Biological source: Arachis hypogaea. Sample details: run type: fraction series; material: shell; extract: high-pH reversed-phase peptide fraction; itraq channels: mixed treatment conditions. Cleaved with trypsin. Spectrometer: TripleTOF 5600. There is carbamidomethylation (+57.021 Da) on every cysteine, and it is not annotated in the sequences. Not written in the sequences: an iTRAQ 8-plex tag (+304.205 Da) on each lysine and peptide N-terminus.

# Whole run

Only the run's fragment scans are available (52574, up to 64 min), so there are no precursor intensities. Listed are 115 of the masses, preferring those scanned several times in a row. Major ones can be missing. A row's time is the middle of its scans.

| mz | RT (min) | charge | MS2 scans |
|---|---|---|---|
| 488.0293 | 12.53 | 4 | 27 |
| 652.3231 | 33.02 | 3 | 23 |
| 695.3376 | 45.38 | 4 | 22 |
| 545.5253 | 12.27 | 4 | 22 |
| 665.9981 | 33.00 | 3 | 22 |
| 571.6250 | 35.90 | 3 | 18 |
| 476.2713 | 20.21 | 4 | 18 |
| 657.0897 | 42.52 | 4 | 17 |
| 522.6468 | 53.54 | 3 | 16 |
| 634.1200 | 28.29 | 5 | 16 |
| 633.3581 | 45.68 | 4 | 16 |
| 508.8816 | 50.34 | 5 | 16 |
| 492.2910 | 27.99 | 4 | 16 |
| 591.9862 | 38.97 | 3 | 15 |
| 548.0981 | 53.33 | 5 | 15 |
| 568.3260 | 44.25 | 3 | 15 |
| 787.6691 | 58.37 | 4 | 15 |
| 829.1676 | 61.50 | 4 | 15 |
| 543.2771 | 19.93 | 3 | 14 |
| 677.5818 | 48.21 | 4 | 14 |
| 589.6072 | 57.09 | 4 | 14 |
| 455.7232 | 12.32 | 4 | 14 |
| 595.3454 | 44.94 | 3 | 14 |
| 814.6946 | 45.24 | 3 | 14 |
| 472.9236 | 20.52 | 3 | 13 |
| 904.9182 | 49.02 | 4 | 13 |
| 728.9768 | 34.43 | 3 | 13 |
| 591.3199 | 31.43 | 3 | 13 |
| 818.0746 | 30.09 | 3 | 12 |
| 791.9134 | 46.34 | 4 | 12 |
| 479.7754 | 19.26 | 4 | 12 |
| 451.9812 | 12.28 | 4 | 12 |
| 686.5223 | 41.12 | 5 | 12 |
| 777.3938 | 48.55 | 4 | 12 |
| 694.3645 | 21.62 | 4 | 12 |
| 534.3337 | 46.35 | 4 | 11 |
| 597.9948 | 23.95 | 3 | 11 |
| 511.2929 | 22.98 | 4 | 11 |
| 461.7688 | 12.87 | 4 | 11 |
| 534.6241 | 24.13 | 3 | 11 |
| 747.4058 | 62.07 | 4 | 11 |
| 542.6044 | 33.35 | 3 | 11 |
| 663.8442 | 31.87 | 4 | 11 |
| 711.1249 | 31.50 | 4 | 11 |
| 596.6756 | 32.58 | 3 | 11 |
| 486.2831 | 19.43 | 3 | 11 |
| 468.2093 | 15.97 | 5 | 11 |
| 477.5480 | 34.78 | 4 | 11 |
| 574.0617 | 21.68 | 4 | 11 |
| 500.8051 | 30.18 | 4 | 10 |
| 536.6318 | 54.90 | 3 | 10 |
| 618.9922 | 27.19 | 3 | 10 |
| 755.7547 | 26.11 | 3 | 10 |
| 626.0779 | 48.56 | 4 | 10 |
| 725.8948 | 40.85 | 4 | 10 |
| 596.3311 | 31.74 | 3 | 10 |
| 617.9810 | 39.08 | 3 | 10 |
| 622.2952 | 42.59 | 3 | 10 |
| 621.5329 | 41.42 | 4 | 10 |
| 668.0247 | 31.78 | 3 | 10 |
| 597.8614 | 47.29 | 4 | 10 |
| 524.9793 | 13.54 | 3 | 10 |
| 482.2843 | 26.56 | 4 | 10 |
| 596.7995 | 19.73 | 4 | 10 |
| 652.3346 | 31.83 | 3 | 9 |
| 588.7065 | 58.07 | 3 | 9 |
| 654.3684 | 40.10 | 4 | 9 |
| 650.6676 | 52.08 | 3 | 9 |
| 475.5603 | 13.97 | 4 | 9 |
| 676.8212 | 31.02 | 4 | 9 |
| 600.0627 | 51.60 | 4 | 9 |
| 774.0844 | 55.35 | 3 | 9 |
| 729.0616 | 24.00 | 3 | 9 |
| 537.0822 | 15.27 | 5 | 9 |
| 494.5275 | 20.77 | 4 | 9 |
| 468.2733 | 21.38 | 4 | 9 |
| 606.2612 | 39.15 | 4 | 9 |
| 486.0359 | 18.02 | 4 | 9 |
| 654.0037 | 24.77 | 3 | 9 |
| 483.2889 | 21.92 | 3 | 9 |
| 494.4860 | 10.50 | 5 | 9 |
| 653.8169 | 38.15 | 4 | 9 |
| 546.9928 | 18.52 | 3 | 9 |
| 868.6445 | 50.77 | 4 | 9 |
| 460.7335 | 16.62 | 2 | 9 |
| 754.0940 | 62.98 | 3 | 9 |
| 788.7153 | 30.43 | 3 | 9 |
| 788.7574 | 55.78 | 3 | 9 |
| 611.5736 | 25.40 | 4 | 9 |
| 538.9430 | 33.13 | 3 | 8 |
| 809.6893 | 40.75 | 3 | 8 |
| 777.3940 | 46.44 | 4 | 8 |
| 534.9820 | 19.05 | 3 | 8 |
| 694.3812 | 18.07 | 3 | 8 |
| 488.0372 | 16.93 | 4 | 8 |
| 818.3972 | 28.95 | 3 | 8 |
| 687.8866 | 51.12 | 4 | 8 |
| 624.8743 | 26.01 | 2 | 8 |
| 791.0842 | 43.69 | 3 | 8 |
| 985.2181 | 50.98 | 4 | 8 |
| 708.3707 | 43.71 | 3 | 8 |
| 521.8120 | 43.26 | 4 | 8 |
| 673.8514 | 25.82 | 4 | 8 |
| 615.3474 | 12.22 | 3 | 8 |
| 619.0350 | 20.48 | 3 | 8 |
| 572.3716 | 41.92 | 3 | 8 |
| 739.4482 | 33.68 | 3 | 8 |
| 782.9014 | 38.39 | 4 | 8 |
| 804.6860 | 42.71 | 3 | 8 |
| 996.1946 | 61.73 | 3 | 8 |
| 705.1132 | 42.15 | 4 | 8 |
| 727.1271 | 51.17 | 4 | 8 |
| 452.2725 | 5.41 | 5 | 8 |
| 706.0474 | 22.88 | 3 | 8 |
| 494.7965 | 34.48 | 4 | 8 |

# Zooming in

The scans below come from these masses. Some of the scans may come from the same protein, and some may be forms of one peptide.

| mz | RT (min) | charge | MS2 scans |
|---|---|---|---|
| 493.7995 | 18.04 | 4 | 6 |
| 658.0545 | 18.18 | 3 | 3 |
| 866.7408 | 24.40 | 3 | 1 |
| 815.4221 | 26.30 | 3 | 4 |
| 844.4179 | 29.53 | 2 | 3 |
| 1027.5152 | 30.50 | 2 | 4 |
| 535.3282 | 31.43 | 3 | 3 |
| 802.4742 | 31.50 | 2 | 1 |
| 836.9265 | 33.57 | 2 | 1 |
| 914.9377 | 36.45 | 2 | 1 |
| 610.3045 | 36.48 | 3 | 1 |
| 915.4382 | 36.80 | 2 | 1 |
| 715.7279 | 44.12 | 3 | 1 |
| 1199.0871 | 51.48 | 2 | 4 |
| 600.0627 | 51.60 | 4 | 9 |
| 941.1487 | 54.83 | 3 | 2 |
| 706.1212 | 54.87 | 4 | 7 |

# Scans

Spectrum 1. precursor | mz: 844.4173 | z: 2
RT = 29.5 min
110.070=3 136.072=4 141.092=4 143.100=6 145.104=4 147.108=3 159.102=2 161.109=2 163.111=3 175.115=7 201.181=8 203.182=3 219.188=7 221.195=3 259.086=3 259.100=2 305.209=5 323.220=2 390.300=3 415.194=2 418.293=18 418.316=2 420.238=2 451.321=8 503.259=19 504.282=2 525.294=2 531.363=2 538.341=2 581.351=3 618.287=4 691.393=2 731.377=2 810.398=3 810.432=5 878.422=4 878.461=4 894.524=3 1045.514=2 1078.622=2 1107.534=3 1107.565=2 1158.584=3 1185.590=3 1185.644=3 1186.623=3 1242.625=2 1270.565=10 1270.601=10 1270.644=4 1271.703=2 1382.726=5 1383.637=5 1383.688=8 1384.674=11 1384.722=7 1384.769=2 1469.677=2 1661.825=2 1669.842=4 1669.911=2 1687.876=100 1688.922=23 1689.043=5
Proposed sequence: IYNDFIDAQER
Chance of being right: 99%
Source protein: Leucine carboxyl methyltransferase 1 homolog (Ahy_A04g017796, A0A445DC48)
Marked peaks: 503.259 [y4]; 618.287 [y5]; 731.377 [y6]; 878.422 [y7]; 1270.565 [y10]; 418.293 [b1]; 581.351 [b2]; 810.432 [b4]; 1185.590 [b7]; 1384.722 [b9]; 415.194 [y3-NH3]; 390.300 [a1]

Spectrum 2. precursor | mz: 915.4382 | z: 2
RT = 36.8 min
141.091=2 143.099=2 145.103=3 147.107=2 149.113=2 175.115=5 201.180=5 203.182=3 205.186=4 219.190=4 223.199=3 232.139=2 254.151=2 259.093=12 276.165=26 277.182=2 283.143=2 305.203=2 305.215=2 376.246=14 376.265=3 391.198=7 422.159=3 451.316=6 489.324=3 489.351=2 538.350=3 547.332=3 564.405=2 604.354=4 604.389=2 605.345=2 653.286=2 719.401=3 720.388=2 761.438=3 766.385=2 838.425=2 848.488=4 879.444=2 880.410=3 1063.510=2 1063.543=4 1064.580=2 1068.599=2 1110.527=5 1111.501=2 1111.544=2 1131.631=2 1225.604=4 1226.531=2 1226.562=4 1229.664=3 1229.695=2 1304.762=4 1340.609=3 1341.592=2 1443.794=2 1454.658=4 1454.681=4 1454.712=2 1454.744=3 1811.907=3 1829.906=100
Proposed sequence: unassigned

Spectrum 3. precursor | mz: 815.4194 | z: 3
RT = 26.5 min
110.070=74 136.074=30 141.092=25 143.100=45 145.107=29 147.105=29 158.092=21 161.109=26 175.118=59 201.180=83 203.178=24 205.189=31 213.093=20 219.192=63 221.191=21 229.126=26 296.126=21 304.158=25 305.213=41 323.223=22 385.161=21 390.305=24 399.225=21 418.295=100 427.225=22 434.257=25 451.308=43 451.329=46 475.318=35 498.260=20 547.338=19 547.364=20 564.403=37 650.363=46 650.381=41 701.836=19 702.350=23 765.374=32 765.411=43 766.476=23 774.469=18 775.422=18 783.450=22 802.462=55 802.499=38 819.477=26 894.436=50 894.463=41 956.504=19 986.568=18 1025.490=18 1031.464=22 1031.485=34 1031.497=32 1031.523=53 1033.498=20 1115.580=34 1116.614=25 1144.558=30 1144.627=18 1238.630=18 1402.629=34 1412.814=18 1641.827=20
Proposed sequence: EITGNHSDEDIYAMLK
Chance of being right: 80%
Other candidates: another sequence or form (20%)
Source protein: GBF-interacting protein 1 N-terminal domain-containing protein (Ahy_A07g032937, A0A445C854), if the peptide is right
Marked peaks: 564.403 [y2]; 766.476 [y4]; 434.257 [b1]; 547.338 [b2]; 956.504 [b6]; 1402.629 [b10]; 701.836 [b10++]; 110.070 [imm. H]; 136.074 [imm. Y]; 305.213 [whole tag]

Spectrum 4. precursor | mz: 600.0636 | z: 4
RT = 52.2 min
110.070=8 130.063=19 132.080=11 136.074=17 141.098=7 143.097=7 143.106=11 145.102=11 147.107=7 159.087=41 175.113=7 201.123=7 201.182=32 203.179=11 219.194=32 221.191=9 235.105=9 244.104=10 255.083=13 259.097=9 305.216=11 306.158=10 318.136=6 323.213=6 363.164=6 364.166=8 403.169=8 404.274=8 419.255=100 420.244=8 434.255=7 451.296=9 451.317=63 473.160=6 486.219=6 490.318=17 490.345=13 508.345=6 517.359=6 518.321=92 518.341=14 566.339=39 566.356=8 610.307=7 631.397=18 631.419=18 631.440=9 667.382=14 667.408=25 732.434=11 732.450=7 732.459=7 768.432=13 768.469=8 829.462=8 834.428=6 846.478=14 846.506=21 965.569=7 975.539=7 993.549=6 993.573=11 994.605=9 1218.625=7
Proposed sequence: NVLTNFWGMDFTTDK
Chance of being right: 99%
Source protein: Small ribosomal subunit protein eS1 (Ahy_B04g069428, A0A444ZCL6)
Marked peaks: 451.317 [y1]; 566.339 [y2]; 667.382 [y3]; 768.432 [y4]; 419.255 [b1]; 518.321 [b2]; 631.397 [b3]; 732.459 [b4]; 846.506 [b5]; 993.573 [b6]; 829.462 [b5-NH3]; 975.539 [b6-H2O]; 965.569 [a6]; 363.164 [int. TNF]

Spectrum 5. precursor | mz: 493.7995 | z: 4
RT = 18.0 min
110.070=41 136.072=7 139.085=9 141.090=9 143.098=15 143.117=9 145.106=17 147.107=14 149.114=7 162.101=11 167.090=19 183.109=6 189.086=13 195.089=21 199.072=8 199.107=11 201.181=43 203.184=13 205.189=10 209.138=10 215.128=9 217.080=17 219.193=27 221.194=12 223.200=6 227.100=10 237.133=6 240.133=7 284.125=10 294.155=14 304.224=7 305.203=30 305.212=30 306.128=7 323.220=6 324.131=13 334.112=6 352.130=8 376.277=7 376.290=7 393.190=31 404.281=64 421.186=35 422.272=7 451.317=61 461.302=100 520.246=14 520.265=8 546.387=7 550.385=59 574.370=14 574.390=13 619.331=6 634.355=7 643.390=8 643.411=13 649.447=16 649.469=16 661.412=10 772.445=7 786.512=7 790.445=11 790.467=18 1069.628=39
Proposed sequence: VGLSELPEGHVVK
Chance of being right: 99%
Source protein: C2 domain-containing protein (Ahy_A04g020162, A0A445DHA9)
Marked peaks: 451.317 [y1]; 550.385 [y2]; 649.447 [y3]; 786.512 [y4]; 422.272 [y5++]; 1069.628 [y7]; 404.281 [b1]; 461.302 [b2]; 574.390 [b3]; 661.412 [b4]; 790.467 [b5]; 643.411 [b4-H2O]; 772.445 [b5-H2O]; 376.290 [a1]; 546.387 [a3]; 167.090 [int. GH-CO]; 189.086 [int. SE-CO]; 195.089 [int. GH]; 199.072 [int. SE-H2O]; 199.107 [int. PE-CO]; 209.138 [int. HV-CO]; 217.080 [int. SE]; 227.100 [int. PE]; 237.133 [int. HV]; 284.125 [int. PEG]; 294.155 [int. GHV]; 324.131 [int. EGH]; 110.070 [imm. H]; 305.212 [whole tag]

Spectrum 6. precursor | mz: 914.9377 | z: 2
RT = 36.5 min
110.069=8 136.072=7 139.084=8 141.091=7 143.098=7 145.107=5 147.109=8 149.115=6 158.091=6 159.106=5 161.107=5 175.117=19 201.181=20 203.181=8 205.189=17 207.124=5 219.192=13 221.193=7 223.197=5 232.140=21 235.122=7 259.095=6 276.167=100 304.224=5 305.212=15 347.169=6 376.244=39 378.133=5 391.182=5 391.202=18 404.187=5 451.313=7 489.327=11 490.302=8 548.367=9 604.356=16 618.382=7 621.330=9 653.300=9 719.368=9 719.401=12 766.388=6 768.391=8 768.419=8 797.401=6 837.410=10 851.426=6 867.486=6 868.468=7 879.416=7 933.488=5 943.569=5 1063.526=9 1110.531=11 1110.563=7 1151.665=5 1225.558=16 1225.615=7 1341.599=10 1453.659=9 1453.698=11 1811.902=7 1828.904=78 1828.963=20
Proposed sequence: ALDDCIALFDDTR
Chance of being right: 99%
Source protein: Pectinesterase inhibitor domain-containing protein (Ahy_A06g027063, A0A445CMI9)
Marked peaks: 175.117 [y1]; 276.167 [y2]; 653.300 [y5]; 766.388 [y6]; 837.410 [y7]; 1110.531 [y9]; 1225.558 [y10]; 1453.659 [y12]; 376.244 [b1]; 489.327 [b2]; 604.356 [b3]; 719.401 [b4]; 879.416 [b5]; 1063.526 [b7]; 158.091 [y1-NH3]; 851.426 [a5]; 1828.904 [precursor]; 305.212 [whole tag]

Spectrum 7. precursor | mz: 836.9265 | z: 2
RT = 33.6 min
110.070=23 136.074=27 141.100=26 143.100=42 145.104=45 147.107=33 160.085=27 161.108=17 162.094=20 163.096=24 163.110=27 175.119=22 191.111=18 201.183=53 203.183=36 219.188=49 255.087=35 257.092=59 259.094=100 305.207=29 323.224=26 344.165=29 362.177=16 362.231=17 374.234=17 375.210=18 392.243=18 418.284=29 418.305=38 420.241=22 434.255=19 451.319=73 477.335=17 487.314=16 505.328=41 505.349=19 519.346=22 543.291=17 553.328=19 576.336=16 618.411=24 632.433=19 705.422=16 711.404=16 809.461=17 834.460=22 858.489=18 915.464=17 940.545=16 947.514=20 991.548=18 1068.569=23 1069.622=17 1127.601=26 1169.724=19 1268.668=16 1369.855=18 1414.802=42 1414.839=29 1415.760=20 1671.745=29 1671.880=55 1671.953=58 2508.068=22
Proposed sequence: not identified

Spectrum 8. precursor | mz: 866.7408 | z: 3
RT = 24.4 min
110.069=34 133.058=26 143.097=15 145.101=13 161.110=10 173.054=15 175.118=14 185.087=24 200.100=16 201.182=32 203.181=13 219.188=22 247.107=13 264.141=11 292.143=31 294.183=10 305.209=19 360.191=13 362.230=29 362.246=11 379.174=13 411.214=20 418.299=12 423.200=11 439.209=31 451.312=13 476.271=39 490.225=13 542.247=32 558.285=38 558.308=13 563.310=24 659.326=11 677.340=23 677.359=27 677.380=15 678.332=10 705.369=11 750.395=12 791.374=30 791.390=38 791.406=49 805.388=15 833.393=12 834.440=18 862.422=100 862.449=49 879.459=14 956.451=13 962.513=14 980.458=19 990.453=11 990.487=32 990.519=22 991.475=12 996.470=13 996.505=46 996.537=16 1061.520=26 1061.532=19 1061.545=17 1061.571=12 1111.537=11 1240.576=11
Proposed sequence: GNSNNAQAPSIEDPGHFPTLGGN
Chance of being right: 99%
Source protein: Hyaluronan/mRNA-binding protein domain-containing protein (Ahy_A04g017818, A0A445DC77)
Marked peaks: 133.058 [y1]; 247.107 [y3]; 360.191 [y4]; 558.285 [y6]; 705.369 [y7]; 996.505 [y10]; 1111.537 [y11]; 1240.576 [y12]; 362.230 [b1]; 476.271 [b2]; 563.310 [b3]; 677.359 [b4]; 791.390 [b5]; 862.422 [b6]; 990.487 [b7]; 1061.532 [b8]; 173.054 [y2-NH3]; 490.225 [y10-NH3++]; 834.440 [a6]; 292.143 [int. PGH]; 439.209 [int. PGHF]; 542.247 [int. PSIED]; 110.069 [imm. H]

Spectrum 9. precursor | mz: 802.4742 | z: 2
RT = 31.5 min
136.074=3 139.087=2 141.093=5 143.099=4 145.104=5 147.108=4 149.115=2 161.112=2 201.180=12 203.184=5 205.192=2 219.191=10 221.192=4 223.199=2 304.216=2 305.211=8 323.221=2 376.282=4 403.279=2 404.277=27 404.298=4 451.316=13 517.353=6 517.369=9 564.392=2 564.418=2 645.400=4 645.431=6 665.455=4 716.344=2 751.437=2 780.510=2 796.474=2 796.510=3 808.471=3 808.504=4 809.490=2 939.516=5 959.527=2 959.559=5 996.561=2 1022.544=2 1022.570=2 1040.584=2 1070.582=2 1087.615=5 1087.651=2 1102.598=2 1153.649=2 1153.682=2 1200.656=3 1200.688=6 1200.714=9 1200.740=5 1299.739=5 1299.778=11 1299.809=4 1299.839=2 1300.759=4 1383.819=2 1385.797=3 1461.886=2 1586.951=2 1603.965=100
Proposed sequence: VIQYMTLK
Chance of being right: 99%
Source protein: C2 domain-containing protein (Ahy_A04g020162, A0A445DHA9)
Marked peaks: 451.316 [y1]; 564.392 [y2]; 665.455 [y3]; 959.559 [y5]; 1087.615 [y6]; 1200.688 [y7]; 404.277 [b1]; 517.369 [b2]; 645.431 [b3]; 808.471 [b4]; 939.516 [b5]; 1040.584 [b6]; 1153.649 [b7]; 1070.582 [y6-NH3]; 1022.570 [b6-H2O]; 376.282 [a1]; 1603.965 [precursor]; 136.074 [imm. Y]; 305.211 [whole tag]

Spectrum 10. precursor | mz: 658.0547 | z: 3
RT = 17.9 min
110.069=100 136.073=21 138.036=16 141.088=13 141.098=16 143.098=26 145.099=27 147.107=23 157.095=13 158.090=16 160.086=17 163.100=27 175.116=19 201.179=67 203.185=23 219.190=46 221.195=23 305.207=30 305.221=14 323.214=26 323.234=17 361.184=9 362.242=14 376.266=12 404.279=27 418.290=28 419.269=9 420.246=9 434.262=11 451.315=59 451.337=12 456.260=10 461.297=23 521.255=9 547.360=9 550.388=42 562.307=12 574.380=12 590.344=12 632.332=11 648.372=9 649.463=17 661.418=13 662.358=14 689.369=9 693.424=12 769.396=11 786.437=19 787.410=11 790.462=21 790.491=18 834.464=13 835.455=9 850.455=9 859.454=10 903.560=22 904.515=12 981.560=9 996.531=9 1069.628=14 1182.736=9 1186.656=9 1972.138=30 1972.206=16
The same neutral mass as scan 5, in a different charge state and at about the same time. Shared peaks include that scan's b2, b3, b4, b5, y1, y2, y3 and y7.
Proposed sequence: VGLSELPEGHVVK
Chance of being right: 99%
Source protein: C2 domain-containing protein (Ahy_A04g020162, A0A445DHA9)
Marked peaks: 451.315 [y1]; 550.388 [y2]; 649.463 [y3]; 1069.628 [y7]; 1182.736 [y8]; 404.279 [b1]; 461.297 [b2]; 574.380 [b3]; 661.418 [b4]; 790.462 [b5]; 903.560 [b6]; 1186.656 [b9]; 662.358 [b10++]; 110.069 [imm. H]

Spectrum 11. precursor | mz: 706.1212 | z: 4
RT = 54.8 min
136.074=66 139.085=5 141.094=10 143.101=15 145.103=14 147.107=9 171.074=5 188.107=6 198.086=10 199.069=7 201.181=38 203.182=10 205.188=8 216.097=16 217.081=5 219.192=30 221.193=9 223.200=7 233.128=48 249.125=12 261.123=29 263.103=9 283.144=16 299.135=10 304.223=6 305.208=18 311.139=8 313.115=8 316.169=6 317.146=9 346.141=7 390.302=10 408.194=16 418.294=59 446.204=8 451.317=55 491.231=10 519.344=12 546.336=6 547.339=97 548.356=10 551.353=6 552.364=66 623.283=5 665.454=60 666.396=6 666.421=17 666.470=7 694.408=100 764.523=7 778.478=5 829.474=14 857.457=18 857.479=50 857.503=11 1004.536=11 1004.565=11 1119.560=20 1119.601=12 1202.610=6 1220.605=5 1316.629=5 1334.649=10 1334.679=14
Proposed sequence: LEFYFDTNPYFTNTVLTK
Chance of being right: 99%
Source protein: Nucleosome assembly protein (Ahy_A01g001634, A0A445EPA3)
Marked peaks: 451.317 [y1]; 552.364 [y2]; 665.454 [y3]; 764.523 [y4]; 1202.610 [y17++]; 418.294 [b1]; 547.339 [b2]; 694.408 [b3]; 857.479 [b4]; 1004.536 [b5]; 1119.560 [b6]; 1220.605 [b7]; 1334.649 [b8]; 1316.629 [b8-H2O]; 390.302 [a1]; 519.344 [a2]; 666.421 [a3]; 829.474 [a4]; 198.086 [int. TN-H2O]; 199.069 [int. DT-H2O]; 216.097 [int. TN]; 217.081 [int. DT]; 233.128 [int. PY-CO]; 249.125 [int. FT]; 261.123 [int. PY]; 263.103 [int. FD]; 283.144 [int. FY-CO]; 299.135 [int. TNT-H2O]; 311.139 [int. FY]; 317.146 [int. TNT]; 408.194 [int. PYF]; 623.283 [int. PYFTN]; 136.074 [imm. Y]

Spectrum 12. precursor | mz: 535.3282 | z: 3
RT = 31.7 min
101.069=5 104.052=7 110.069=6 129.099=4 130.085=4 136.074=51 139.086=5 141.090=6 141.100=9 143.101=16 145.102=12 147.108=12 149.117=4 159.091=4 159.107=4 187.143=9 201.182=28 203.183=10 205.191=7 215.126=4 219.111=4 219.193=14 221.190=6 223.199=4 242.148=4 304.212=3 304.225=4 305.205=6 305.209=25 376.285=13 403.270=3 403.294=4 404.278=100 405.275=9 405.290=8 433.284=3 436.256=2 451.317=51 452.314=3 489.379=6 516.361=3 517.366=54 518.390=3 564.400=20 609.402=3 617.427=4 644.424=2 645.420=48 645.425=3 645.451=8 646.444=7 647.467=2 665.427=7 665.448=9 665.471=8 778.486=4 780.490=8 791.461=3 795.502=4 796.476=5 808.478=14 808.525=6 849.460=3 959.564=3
Same neutral mass as scan 9, in a different charge state and at about the same time. The peaks in common include that scan's b1, b2, b3, b4, y1, y2, y3 and y5.
Proposed sequence: VIQYMTLK
Chance of being right: 99%
Source protein: C2 domain-containing protein (Ahy_A04g020162, A0A445DHA9)
Marked peaks: 451.317 [y1]; 564.400 [y2]; 665.448 [y3]; 796.476 [y4]; 959.564 [y5]; 404.278 [b1]; 517.366 [b2]; 645.425 [b3]; 808.478 [b4]; 778.486 [y4-H2O]; 791.461 [b4-NH3]; 376.285 [a1]; 489.379 [a2]; 617.427 [a3]; 780.490 [a4]; 242.148 [int. IQ]; 104.052 [imm. M]; 136.074 [imm. Y]; 305.209 [whole tag]

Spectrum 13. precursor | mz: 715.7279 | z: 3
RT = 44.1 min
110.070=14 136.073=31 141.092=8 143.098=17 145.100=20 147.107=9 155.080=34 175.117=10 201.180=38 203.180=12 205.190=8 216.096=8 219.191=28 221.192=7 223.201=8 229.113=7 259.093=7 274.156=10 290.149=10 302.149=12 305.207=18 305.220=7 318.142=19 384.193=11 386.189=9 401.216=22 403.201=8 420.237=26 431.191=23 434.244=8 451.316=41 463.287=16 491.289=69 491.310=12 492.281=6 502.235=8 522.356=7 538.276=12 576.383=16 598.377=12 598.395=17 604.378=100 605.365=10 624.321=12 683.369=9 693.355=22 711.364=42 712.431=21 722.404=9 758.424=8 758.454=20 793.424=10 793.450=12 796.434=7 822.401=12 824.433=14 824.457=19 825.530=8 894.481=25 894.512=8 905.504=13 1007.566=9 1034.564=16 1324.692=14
Proposed sequence: WLPGFEASQLNFK
Chance of being right: 99%
Source protein: RRM domain-containing protein (Ahy_B04g068942, A0A444ZB65)
Marked peaks: 451.316 [y1]; 598.395 [y2]; 712.431 [y3]; 825.530 [y4]; 491.289 [b1]; 604.378 [b2]; 758.454 [b4]; 905.504 [b5]; 1034.564 [b6]; 576.383 [a2]; 302.149 [int. PGF]; 431.191 [int. PGFE]; 502.235 [int. PGFEA]
Probably co-isolated: DFGSIPGYLTAALHPER [z=3] - 401.216 [y3]; 538.276 [y4]; 711.364 [b4]; 894.481 [y8]; 1007.566 [y9]

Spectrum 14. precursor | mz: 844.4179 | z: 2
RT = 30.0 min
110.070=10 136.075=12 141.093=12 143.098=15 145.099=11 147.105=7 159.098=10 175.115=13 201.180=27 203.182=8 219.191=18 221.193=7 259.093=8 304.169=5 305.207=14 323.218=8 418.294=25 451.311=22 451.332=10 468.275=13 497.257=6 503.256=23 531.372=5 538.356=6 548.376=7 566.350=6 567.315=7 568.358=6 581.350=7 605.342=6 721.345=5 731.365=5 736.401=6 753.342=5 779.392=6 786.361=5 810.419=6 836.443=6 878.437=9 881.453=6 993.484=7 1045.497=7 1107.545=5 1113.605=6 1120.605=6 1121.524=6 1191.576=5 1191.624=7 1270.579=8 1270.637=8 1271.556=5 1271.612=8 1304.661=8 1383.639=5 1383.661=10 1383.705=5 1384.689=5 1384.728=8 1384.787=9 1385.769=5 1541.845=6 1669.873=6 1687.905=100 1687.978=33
Same precursor as scan 1 and at about the same time. Recurring here: that scan's b1, b2, b4, y4, y6, y7 and y10.
Proposed sequence: IYNDFIDAQER
Chance of being right: 99%
Source protein: Leucine carboxyl methyltransferase 1 homolog (Ahy_A04g017796, A0A445DC48)
Marked peaks: 175.115 [y1]; 503.256 [y4]; 731.365 [y6]; 878.437 [y7]; 1270.579 [y10]; 418.294 [b1]; 581.350 [b2]; 810.419 [b4]; 1384.689 [b9]; 136.075 [imm. Y]

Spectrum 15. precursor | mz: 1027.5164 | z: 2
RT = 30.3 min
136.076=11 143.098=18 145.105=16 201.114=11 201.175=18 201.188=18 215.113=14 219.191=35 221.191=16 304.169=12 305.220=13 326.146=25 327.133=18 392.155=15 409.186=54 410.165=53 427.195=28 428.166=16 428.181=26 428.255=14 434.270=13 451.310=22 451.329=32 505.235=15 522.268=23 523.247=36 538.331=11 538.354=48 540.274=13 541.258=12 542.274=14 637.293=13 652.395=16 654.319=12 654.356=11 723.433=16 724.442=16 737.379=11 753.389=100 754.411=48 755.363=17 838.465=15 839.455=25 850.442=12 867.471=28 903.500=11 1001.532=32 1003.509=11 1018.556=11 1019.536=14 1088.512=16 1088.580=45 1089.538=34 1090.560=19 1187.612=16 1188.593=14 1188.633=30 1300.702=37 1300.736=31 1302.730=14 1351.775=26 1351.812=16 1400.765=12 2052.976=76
Proposed sequence: no reliable match

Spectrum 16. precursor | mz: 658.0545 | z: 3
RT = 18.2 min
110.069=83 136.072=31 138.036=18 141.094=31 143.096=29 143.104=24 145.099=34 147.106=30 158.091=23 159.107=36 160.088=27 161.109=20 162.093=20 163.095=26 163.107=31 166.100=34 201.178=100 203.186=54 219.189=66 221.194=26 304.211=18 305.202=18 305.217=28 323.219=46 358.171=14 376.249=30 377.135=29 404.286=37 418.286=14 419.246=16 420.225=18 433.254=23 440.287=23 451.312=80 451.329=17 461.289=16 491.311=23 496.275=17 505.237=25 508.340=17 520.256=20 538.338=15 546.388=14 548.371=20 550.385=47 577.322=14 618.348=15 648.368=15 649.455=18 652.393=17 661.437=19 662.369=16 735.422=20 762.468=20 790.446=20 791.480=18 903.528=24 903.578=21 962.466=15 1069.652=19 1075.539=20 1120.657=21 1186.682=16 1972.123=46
Same precursor as scan 10 and at about the same time. Recurring here: scan 10's b1, b5, b9, b10++, y1, y2, y3 and y7.
Proposed sequence: VGLSELPEGHVVK
Chance of being right: 98%
Source protein: C2 domain-containing protein (Ahy_A04g020162, A0A445DHA9)
Marked peaks: 451.312 [y1]; 550.385 [y2]; 649.455 [y3]; 1069.652 [y7]; 404.286 [b1]; 790.446 [b5]; 903.528 [b6]; 1186.682 [b9]; 662.369 [b10++]; 546.388 [a3]; 762.468 [a5]; 652.393 [precursor-NH3+++]; 110.069 [imm. H]

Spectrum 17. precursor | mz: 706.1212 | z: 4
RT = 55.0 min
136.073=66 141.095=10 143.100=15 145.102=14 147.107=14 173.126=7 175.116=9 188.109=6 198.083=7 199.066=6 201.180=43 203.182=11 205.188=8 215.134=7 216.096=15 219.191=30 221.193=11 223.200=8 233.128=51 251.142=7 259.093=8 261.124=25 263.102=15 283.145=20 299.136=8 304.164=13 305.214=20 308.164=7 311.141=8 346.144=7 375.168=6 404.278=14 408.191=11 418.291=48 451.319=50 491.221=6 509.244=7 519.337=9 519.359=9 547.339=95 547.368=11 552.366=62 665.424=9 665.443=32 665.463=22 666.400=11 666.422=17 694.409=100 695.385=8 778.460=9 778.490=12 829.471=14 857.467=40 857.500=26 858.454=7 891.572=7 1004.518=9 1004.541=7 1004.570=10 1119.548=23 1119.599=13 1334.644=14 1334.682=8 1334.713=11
The same precursor as scan 11 and at about the same time. The peaks in common include that scan's b3, b4, b5, b6, b8, y1, y2 and y3.
Proposed sequence: LEFYFDTNPYFTNTVLTK
Chance of being right: 99%
Source protein: Nucleosome assembly protein (Ahy_A01g001634, A0A445EPA3)
Marked peaks: 451.319 [y1]; 552.366 [y2]; 665.443 [y3]; 418.291 [b1]; 547.339 [b2]; 694.409 [b3]; 857.467 [b4]; 1004.541 [b5]; 1119.548 [b6]; 1334.644 [b8]; 519.337 [a2]; 666.422 [a3]; 829.471 [a4]; 216.096 [int. TN]; 233.128 [int. PY-CO]; 261.124 [int. PY]; 263.102 [int. FD]; 375.168 [int. NPY]; 408.191 [int. PYF]; 136.073 [imm. Y]; 305.214 [whole tag]

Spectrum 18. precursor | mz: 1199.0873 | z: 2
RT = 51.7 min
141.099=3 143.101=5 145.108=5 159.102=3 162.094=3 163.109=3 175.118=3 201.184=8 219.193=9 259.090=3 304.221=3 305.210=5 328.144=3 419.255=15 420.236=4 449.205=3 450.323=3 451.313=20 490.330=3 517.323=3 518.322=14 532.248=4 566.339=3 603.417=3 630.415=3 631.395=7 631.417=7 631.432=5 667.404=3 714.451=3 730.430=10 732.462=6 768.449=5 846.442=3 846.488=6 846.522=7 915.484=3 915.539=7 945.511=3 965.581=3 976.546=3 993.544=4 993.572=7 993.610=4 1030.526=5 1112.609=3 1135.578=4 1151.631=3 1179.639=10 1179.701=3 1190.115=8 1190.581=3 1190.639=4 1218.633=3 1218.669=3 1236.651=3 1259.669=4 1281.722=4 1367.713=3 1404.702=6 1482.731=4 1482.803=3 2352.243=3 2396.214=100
Same neutral mass as scan 4, in a different charge state and at about the same time. Shared peaks include scan 4's b1, b2, b4, b5, b6, y1, y2 and y4.
Proposed sequence: NVLTNFWGMDFTTDK
Chance of being right: 99%
Source protein: Small ribosomal subunit protein eS1 (Ahy_B04g069428, A0A444ZCL6)
Marked peaks: 451.313 [y1]; 566.339 [y2]; 667.404 [y3]; 768.449 [y4]; 1030.526 [y6]; 1404.702 [y9]; 419.255 [b1]; 518.322 [b2]; 631.417 [b3]; 732.462 [b4]; 846.488 [b5]; 993.572 [b6]; 1179.639 [b7]; 1236.651 [b8]; 1367.713 [b9]; 1482.731 [b10]; 714.451 [b4-H2O]; 976.546 [b6-NH3]; 1218.669 [b8-H2O]; 490.330 [a2]; 603.417 [a3]; 1190.115 [precursor-H2O++]; 305.210 [whole tag]

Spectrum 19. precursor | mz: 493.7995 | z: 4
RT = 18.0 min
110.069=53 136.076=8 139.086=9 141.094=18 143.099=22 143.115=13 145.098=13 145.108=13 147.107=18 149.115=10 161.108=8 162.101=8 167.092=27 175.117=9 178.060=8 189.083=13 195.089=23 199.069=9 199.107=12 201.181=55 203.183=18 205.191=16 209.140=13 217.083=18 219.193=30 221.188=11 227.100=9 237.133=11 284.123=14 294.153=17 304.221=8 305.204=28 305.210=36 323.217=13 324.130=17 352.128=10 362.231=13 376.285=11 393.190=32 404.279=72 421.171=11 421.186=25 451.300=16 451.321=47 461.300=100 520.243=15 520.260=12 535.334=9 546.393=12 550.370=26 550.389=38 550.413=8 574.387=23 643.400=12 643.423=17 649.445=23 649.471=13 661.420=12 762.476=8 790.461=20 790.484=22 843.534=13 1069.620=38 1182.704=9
The same precursor as scan 5 and at about the same time. The peaks in common include scan 5's b2, b3, b4, b5, y1, y2, y3 and y7.
Proposed sequence: VGLSELPEGHVVK
Chance of being right: 99%
Source protein: C2 domain-containing protein (Ahy_A04g020162, A0A445DHA9)
Marked peaks: 451.321 [y1]; 550.389 [y2]; 649.445 [y3]; 843.534 [y5]; 1069.620 [y7]; 1182.704 [y8]; 404.279 [b1]; 461.300 [b2]; 574.387 [b3]; 661.420 [b4]; 790.461 [b5]; 643.400 [b4-H2O]; 376.285 [a1]; 546.393 [a3]; 284.123 [int. PEG]; 294.153 [int. GHV]; 324.130 [int. EGH]; 110.069 [imm. H]; 305.210 [whole tag]

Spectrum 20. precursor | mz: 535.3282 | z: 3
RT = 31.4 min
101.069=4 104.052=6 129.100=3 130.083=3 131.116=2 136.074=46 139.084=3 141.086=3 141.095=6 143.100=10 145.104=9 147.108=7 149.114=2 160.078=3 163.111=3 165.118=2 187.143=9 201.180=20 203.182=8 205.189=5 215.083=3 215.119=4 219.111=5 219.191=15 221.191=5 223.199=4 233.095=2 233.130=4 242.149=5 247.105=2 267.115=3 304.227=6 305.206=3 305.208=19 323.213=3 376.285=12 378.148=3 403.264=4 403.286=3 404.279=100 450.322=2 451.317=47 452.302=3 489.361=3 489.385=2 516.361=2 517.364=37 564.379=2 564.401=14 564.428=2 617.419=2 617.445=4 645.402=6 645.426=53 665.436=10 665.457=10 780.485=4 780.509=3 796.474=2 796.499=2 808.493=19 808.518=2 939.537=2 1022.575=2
Same precursor as scan 12 and at about the same time. Recurring here: that scan's b1, b2, b3, b4, y1, y2 and y3.
Proposed sequence: VIQYMTLK
Chance of being right: 99%
Source protein: C2 domain-containing protein (Ahy_A04g020162, A0A445DHA9)
Marked peaks: 451.317 [y1]; 564.401 [y2]; 665.457 [y3]; 796.499 [y4]; 404.279 [b1]; 517.364 [b2]; 645.426 [b3]; 808.493 [b4]; 939.537 [b5]; 1022.575 [b6-H2O]; 376.285 [a1]; 489.361 [a2]; 617.419 [a3]; 233.095 [int. MT]; 242.149 [int. IQ]; 104.052 [imm. M]; 136.074 [imm. Y]

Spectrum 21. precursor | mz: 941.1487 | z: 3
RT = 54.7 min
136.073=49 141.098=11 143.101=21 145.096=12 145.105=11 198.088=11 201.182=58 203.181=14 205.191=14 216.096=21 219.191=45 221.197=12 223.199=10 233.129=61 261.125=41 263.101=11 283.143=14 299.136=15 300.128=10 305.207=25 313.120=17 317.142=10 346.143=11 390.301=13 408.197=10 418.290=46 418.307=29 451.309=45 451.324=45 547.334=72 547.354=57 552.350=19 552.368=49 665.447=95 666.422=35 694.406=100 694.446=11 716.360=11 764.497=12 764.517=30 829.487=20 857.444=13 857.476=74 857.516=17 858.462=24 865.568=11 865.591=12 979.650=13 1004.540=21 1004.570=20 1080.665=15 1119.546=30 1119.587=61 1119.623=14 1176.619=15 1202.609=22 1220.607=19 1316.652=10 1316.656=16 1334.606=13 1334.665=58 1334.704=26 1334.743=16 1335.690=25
The same neutral mass as scan 11, in a different charge state and at about the same time. Recurring here: scan 11's b6, b7, b8, y1, y2, y3, y4 and y17++.
Proposed sequence: LEFYFDTNPYFTNTVLTK
Chance of being right: 99%
Source protein: Nucleosome assembly protein (Ahy_A01g001634, A0A445EPA3)
Marked peaks: 451.324 [y1]; 552.368 [y2]; 665.447 [y3]; 764.517 [y4]; 865.568 [y5]; 1080.665 [y7]; 1202.609 [y17++]; 418.290 [b1]; 547.334 [b2]; 694.406 [b3]; 857.476 [b4]; 1004.540 [b5]; 1119.546 [b6]; 1220.607 [b7]; 1334.665 [b8]; 1316.652 [b8-H2O]; 390.301 [a1]; 666.422 [a3]; 198.088 [int. TN-H2O]; 216.096 [int. TN]; 233.129 [int. PY-CO]; 261.125 [int. PY]; 263.101 [int. FD]; 136.073 [imm. Y]

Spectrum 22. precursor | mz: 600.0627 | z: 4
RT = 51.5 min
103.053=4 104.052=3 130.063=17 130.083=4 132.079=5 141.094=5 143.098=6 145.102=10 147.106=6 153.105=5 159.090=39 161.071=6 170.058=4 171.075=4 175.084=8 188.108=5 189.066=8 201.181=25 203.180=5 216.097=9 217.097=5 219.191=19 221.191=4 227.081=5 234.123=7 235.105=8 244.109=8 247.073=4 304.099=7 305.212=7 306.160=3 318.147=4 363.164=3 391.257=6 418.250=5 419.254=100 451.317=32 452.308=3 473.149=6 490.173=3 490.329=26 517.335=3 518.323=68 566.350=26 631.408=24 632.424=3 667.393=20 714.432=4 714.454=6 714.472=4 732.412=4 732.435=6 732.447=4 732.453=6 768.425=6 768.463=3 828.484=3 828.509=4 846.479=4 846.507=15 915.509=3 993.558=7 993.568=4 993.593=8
Same precursor as scan 4. The peaks in common include scan 4's b2, b3, b4, b5, b6, y1, y2 and y3.
Proposed sequence: NVLTNFWGMDFTTDK
Chance of being right: 99%
Source protein: Small ribosomal subunit protein eS1 (Ahy_B04g069428, A0A444ZCL6)
Marked peaks: 451.317 [y1]; 566.350 [y2]; 667.393 [y3]; 915.509 [y5]; 419.254 [b1]; 518.323 [b2]; 631.408 [b3]; 732.453 [b4]; 846.507 [b5]; 993.568 [b6]; 714.454 [b4-H2O]; 828.484 [b5-H2O]; 391.257 [a1]; 490.329 [a2]; 216.097 [int. TN]; 244.109 [int. WG]; 247.073 [int. MD]; 304.099 [int. GMD]; 363.164 [int. TNF]; 490.173 [int. WGMD]; 104.052 [imm. M]; 159.090 [imm. W]; 305.212 [whole tag]

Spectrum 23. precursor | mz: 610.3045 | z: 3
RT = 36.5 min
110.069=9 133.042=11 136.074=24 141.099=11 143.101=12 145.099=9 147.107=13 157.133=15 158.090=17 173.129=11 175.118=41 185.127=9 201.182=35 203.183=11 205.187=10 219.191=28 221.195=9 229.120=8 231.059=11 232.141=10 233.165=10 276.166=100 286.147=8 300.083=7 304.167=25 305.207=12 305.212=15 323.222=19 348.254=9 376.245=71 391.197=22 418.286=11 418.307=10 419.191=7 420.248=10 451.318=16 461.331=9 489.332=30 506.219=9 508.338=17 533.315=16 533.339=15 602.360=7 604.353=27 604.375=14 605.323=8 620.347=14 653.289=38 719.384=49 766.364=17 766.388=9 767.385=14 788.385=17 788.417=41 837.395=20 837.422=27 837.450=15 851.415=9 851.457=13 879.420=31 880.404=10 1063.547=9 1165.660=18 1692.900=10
Same neutral mass as scan 6, at another charge and at about the same time. Shared peaks include that scan's b3, b4, b5, b7, y1, y2, y5 and y7.
Proposed sequence: ALDDCIALFDDTR
Chance of being right: 99%
Source protein: Pectinesterase inhibitor domain-containing protein (Ahy_A06g027063, A0A445CMI9)
Marked peaks: 175.118 [y1]; 276.166 [y2]; 391.197 [y3]; 506.219 [y4]; 653.289 [y5]; 766.364 [y6]; 837.422 [y7]; 376.245 [b1]; 489.332 [b2]; 604.353 [b3]; 719.384 [b4]; 879.420 [b5]; 1063.547 [b7]; 158.090 [y1-NH3]; 348.254 [a1]; 461.331 [a2]; 157.133 [int. IA-CO]; 185.127 [int. IA]; 231.059 [int. DD]; 133.042 [imm. C(cam)]; 305.212 [whole tag]

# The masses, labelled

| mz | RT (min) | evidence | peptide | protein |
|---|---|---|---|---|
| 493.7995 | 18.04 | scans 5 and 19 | VGLSELPEGHVVK | C2 domain-containing protein (A0A445DHA9) |
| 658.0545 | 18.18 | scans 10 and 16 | VGLSELPEGHVVK | C2 domain-containing protein (A0A445DHA9) |
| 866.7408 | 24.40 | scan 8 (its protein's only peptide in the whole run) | GNSNNAQAPSIEDPGHFPTLGGN | Hyaluronan/mRNA-binding protein domain-containing protein (A0A445DC77) (rests on one peptide) |
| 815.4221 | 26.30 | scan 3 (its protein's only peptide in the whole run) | EITGNHSDEDIYAMLK (uncertain) | GBF-interacting protein 1 N-terminal domain-containing protein (A0A445C854), if the peptide is right (rests on one peptide) |
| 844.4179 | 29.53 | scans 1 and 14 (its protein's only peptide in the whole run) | IYNDFIDAQER | Leucine carboxyl methyltransferase 1 homolog (A0A445DC48) (rests on one peptide) |
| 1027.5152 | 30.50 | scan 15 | unlabelled | - |
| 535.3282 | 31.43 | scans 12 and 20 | VIQYMTLK | C2 domain-containing protein (A0A445DHA9) |
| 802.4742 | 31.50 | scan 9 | VIQYMTLK | C2 domain-containing protein (A0A445DHA9) |
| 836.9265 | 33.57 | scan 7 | unlabelled | - |
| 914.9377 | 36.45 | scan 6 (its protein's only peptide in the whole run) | ALDDCIALFDDTR | Pectinesterase inhibitor domain-containing protein (A0A445CMI9) (rests on one peptide) |
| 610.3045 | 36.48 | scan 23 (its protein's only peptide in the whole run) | ALDDCIALFDDTR | Pectinesterase inhibitor domain-containing protein (A0A445CMI9) (rests on one peptide) |
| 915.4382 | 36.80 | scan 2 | unlabelled | - |
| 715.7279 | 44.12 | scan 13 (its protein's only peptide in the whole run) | WLPGFEASQLNFK | RRM domain-containing protein (A0A444ZB65) (rests on one peptide) |
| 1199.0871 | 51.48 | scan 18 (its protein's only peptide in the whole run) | NVLTNFWGMDFTTDK | Small ribosomal subunit protein eS1 (A0A444ZCL6) (rests on one peptide) |
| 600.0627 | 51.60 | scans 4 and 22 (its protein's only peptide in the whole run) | NVLTNFWGMDFTTDK | Small ribosomal subunit protein eS1 (A0A444ZCL6) (rests on one peptide) |
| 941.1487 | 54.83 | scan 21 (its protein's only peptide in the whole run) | LEFYFDTNPYFTNTVLTK | Nucleosome assembly protein (A0A445EPA3) (rests on one peptide) |
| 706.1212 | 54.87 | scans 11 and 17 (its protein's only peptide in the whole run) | LEFYFDTNPYFTNTVLTK | Nucleosome assembly protein (A0A445EPA3) (rests on one peptide) |

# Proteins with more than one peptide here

- Scans 5, 9, 10, 12, 16, 19 and 20: 2 peptides of C2 domain-containing protein (Ahy_A04g020162, A0A445DHA9). These scans cover residues 99-111 and 134-141 of its 170 residues.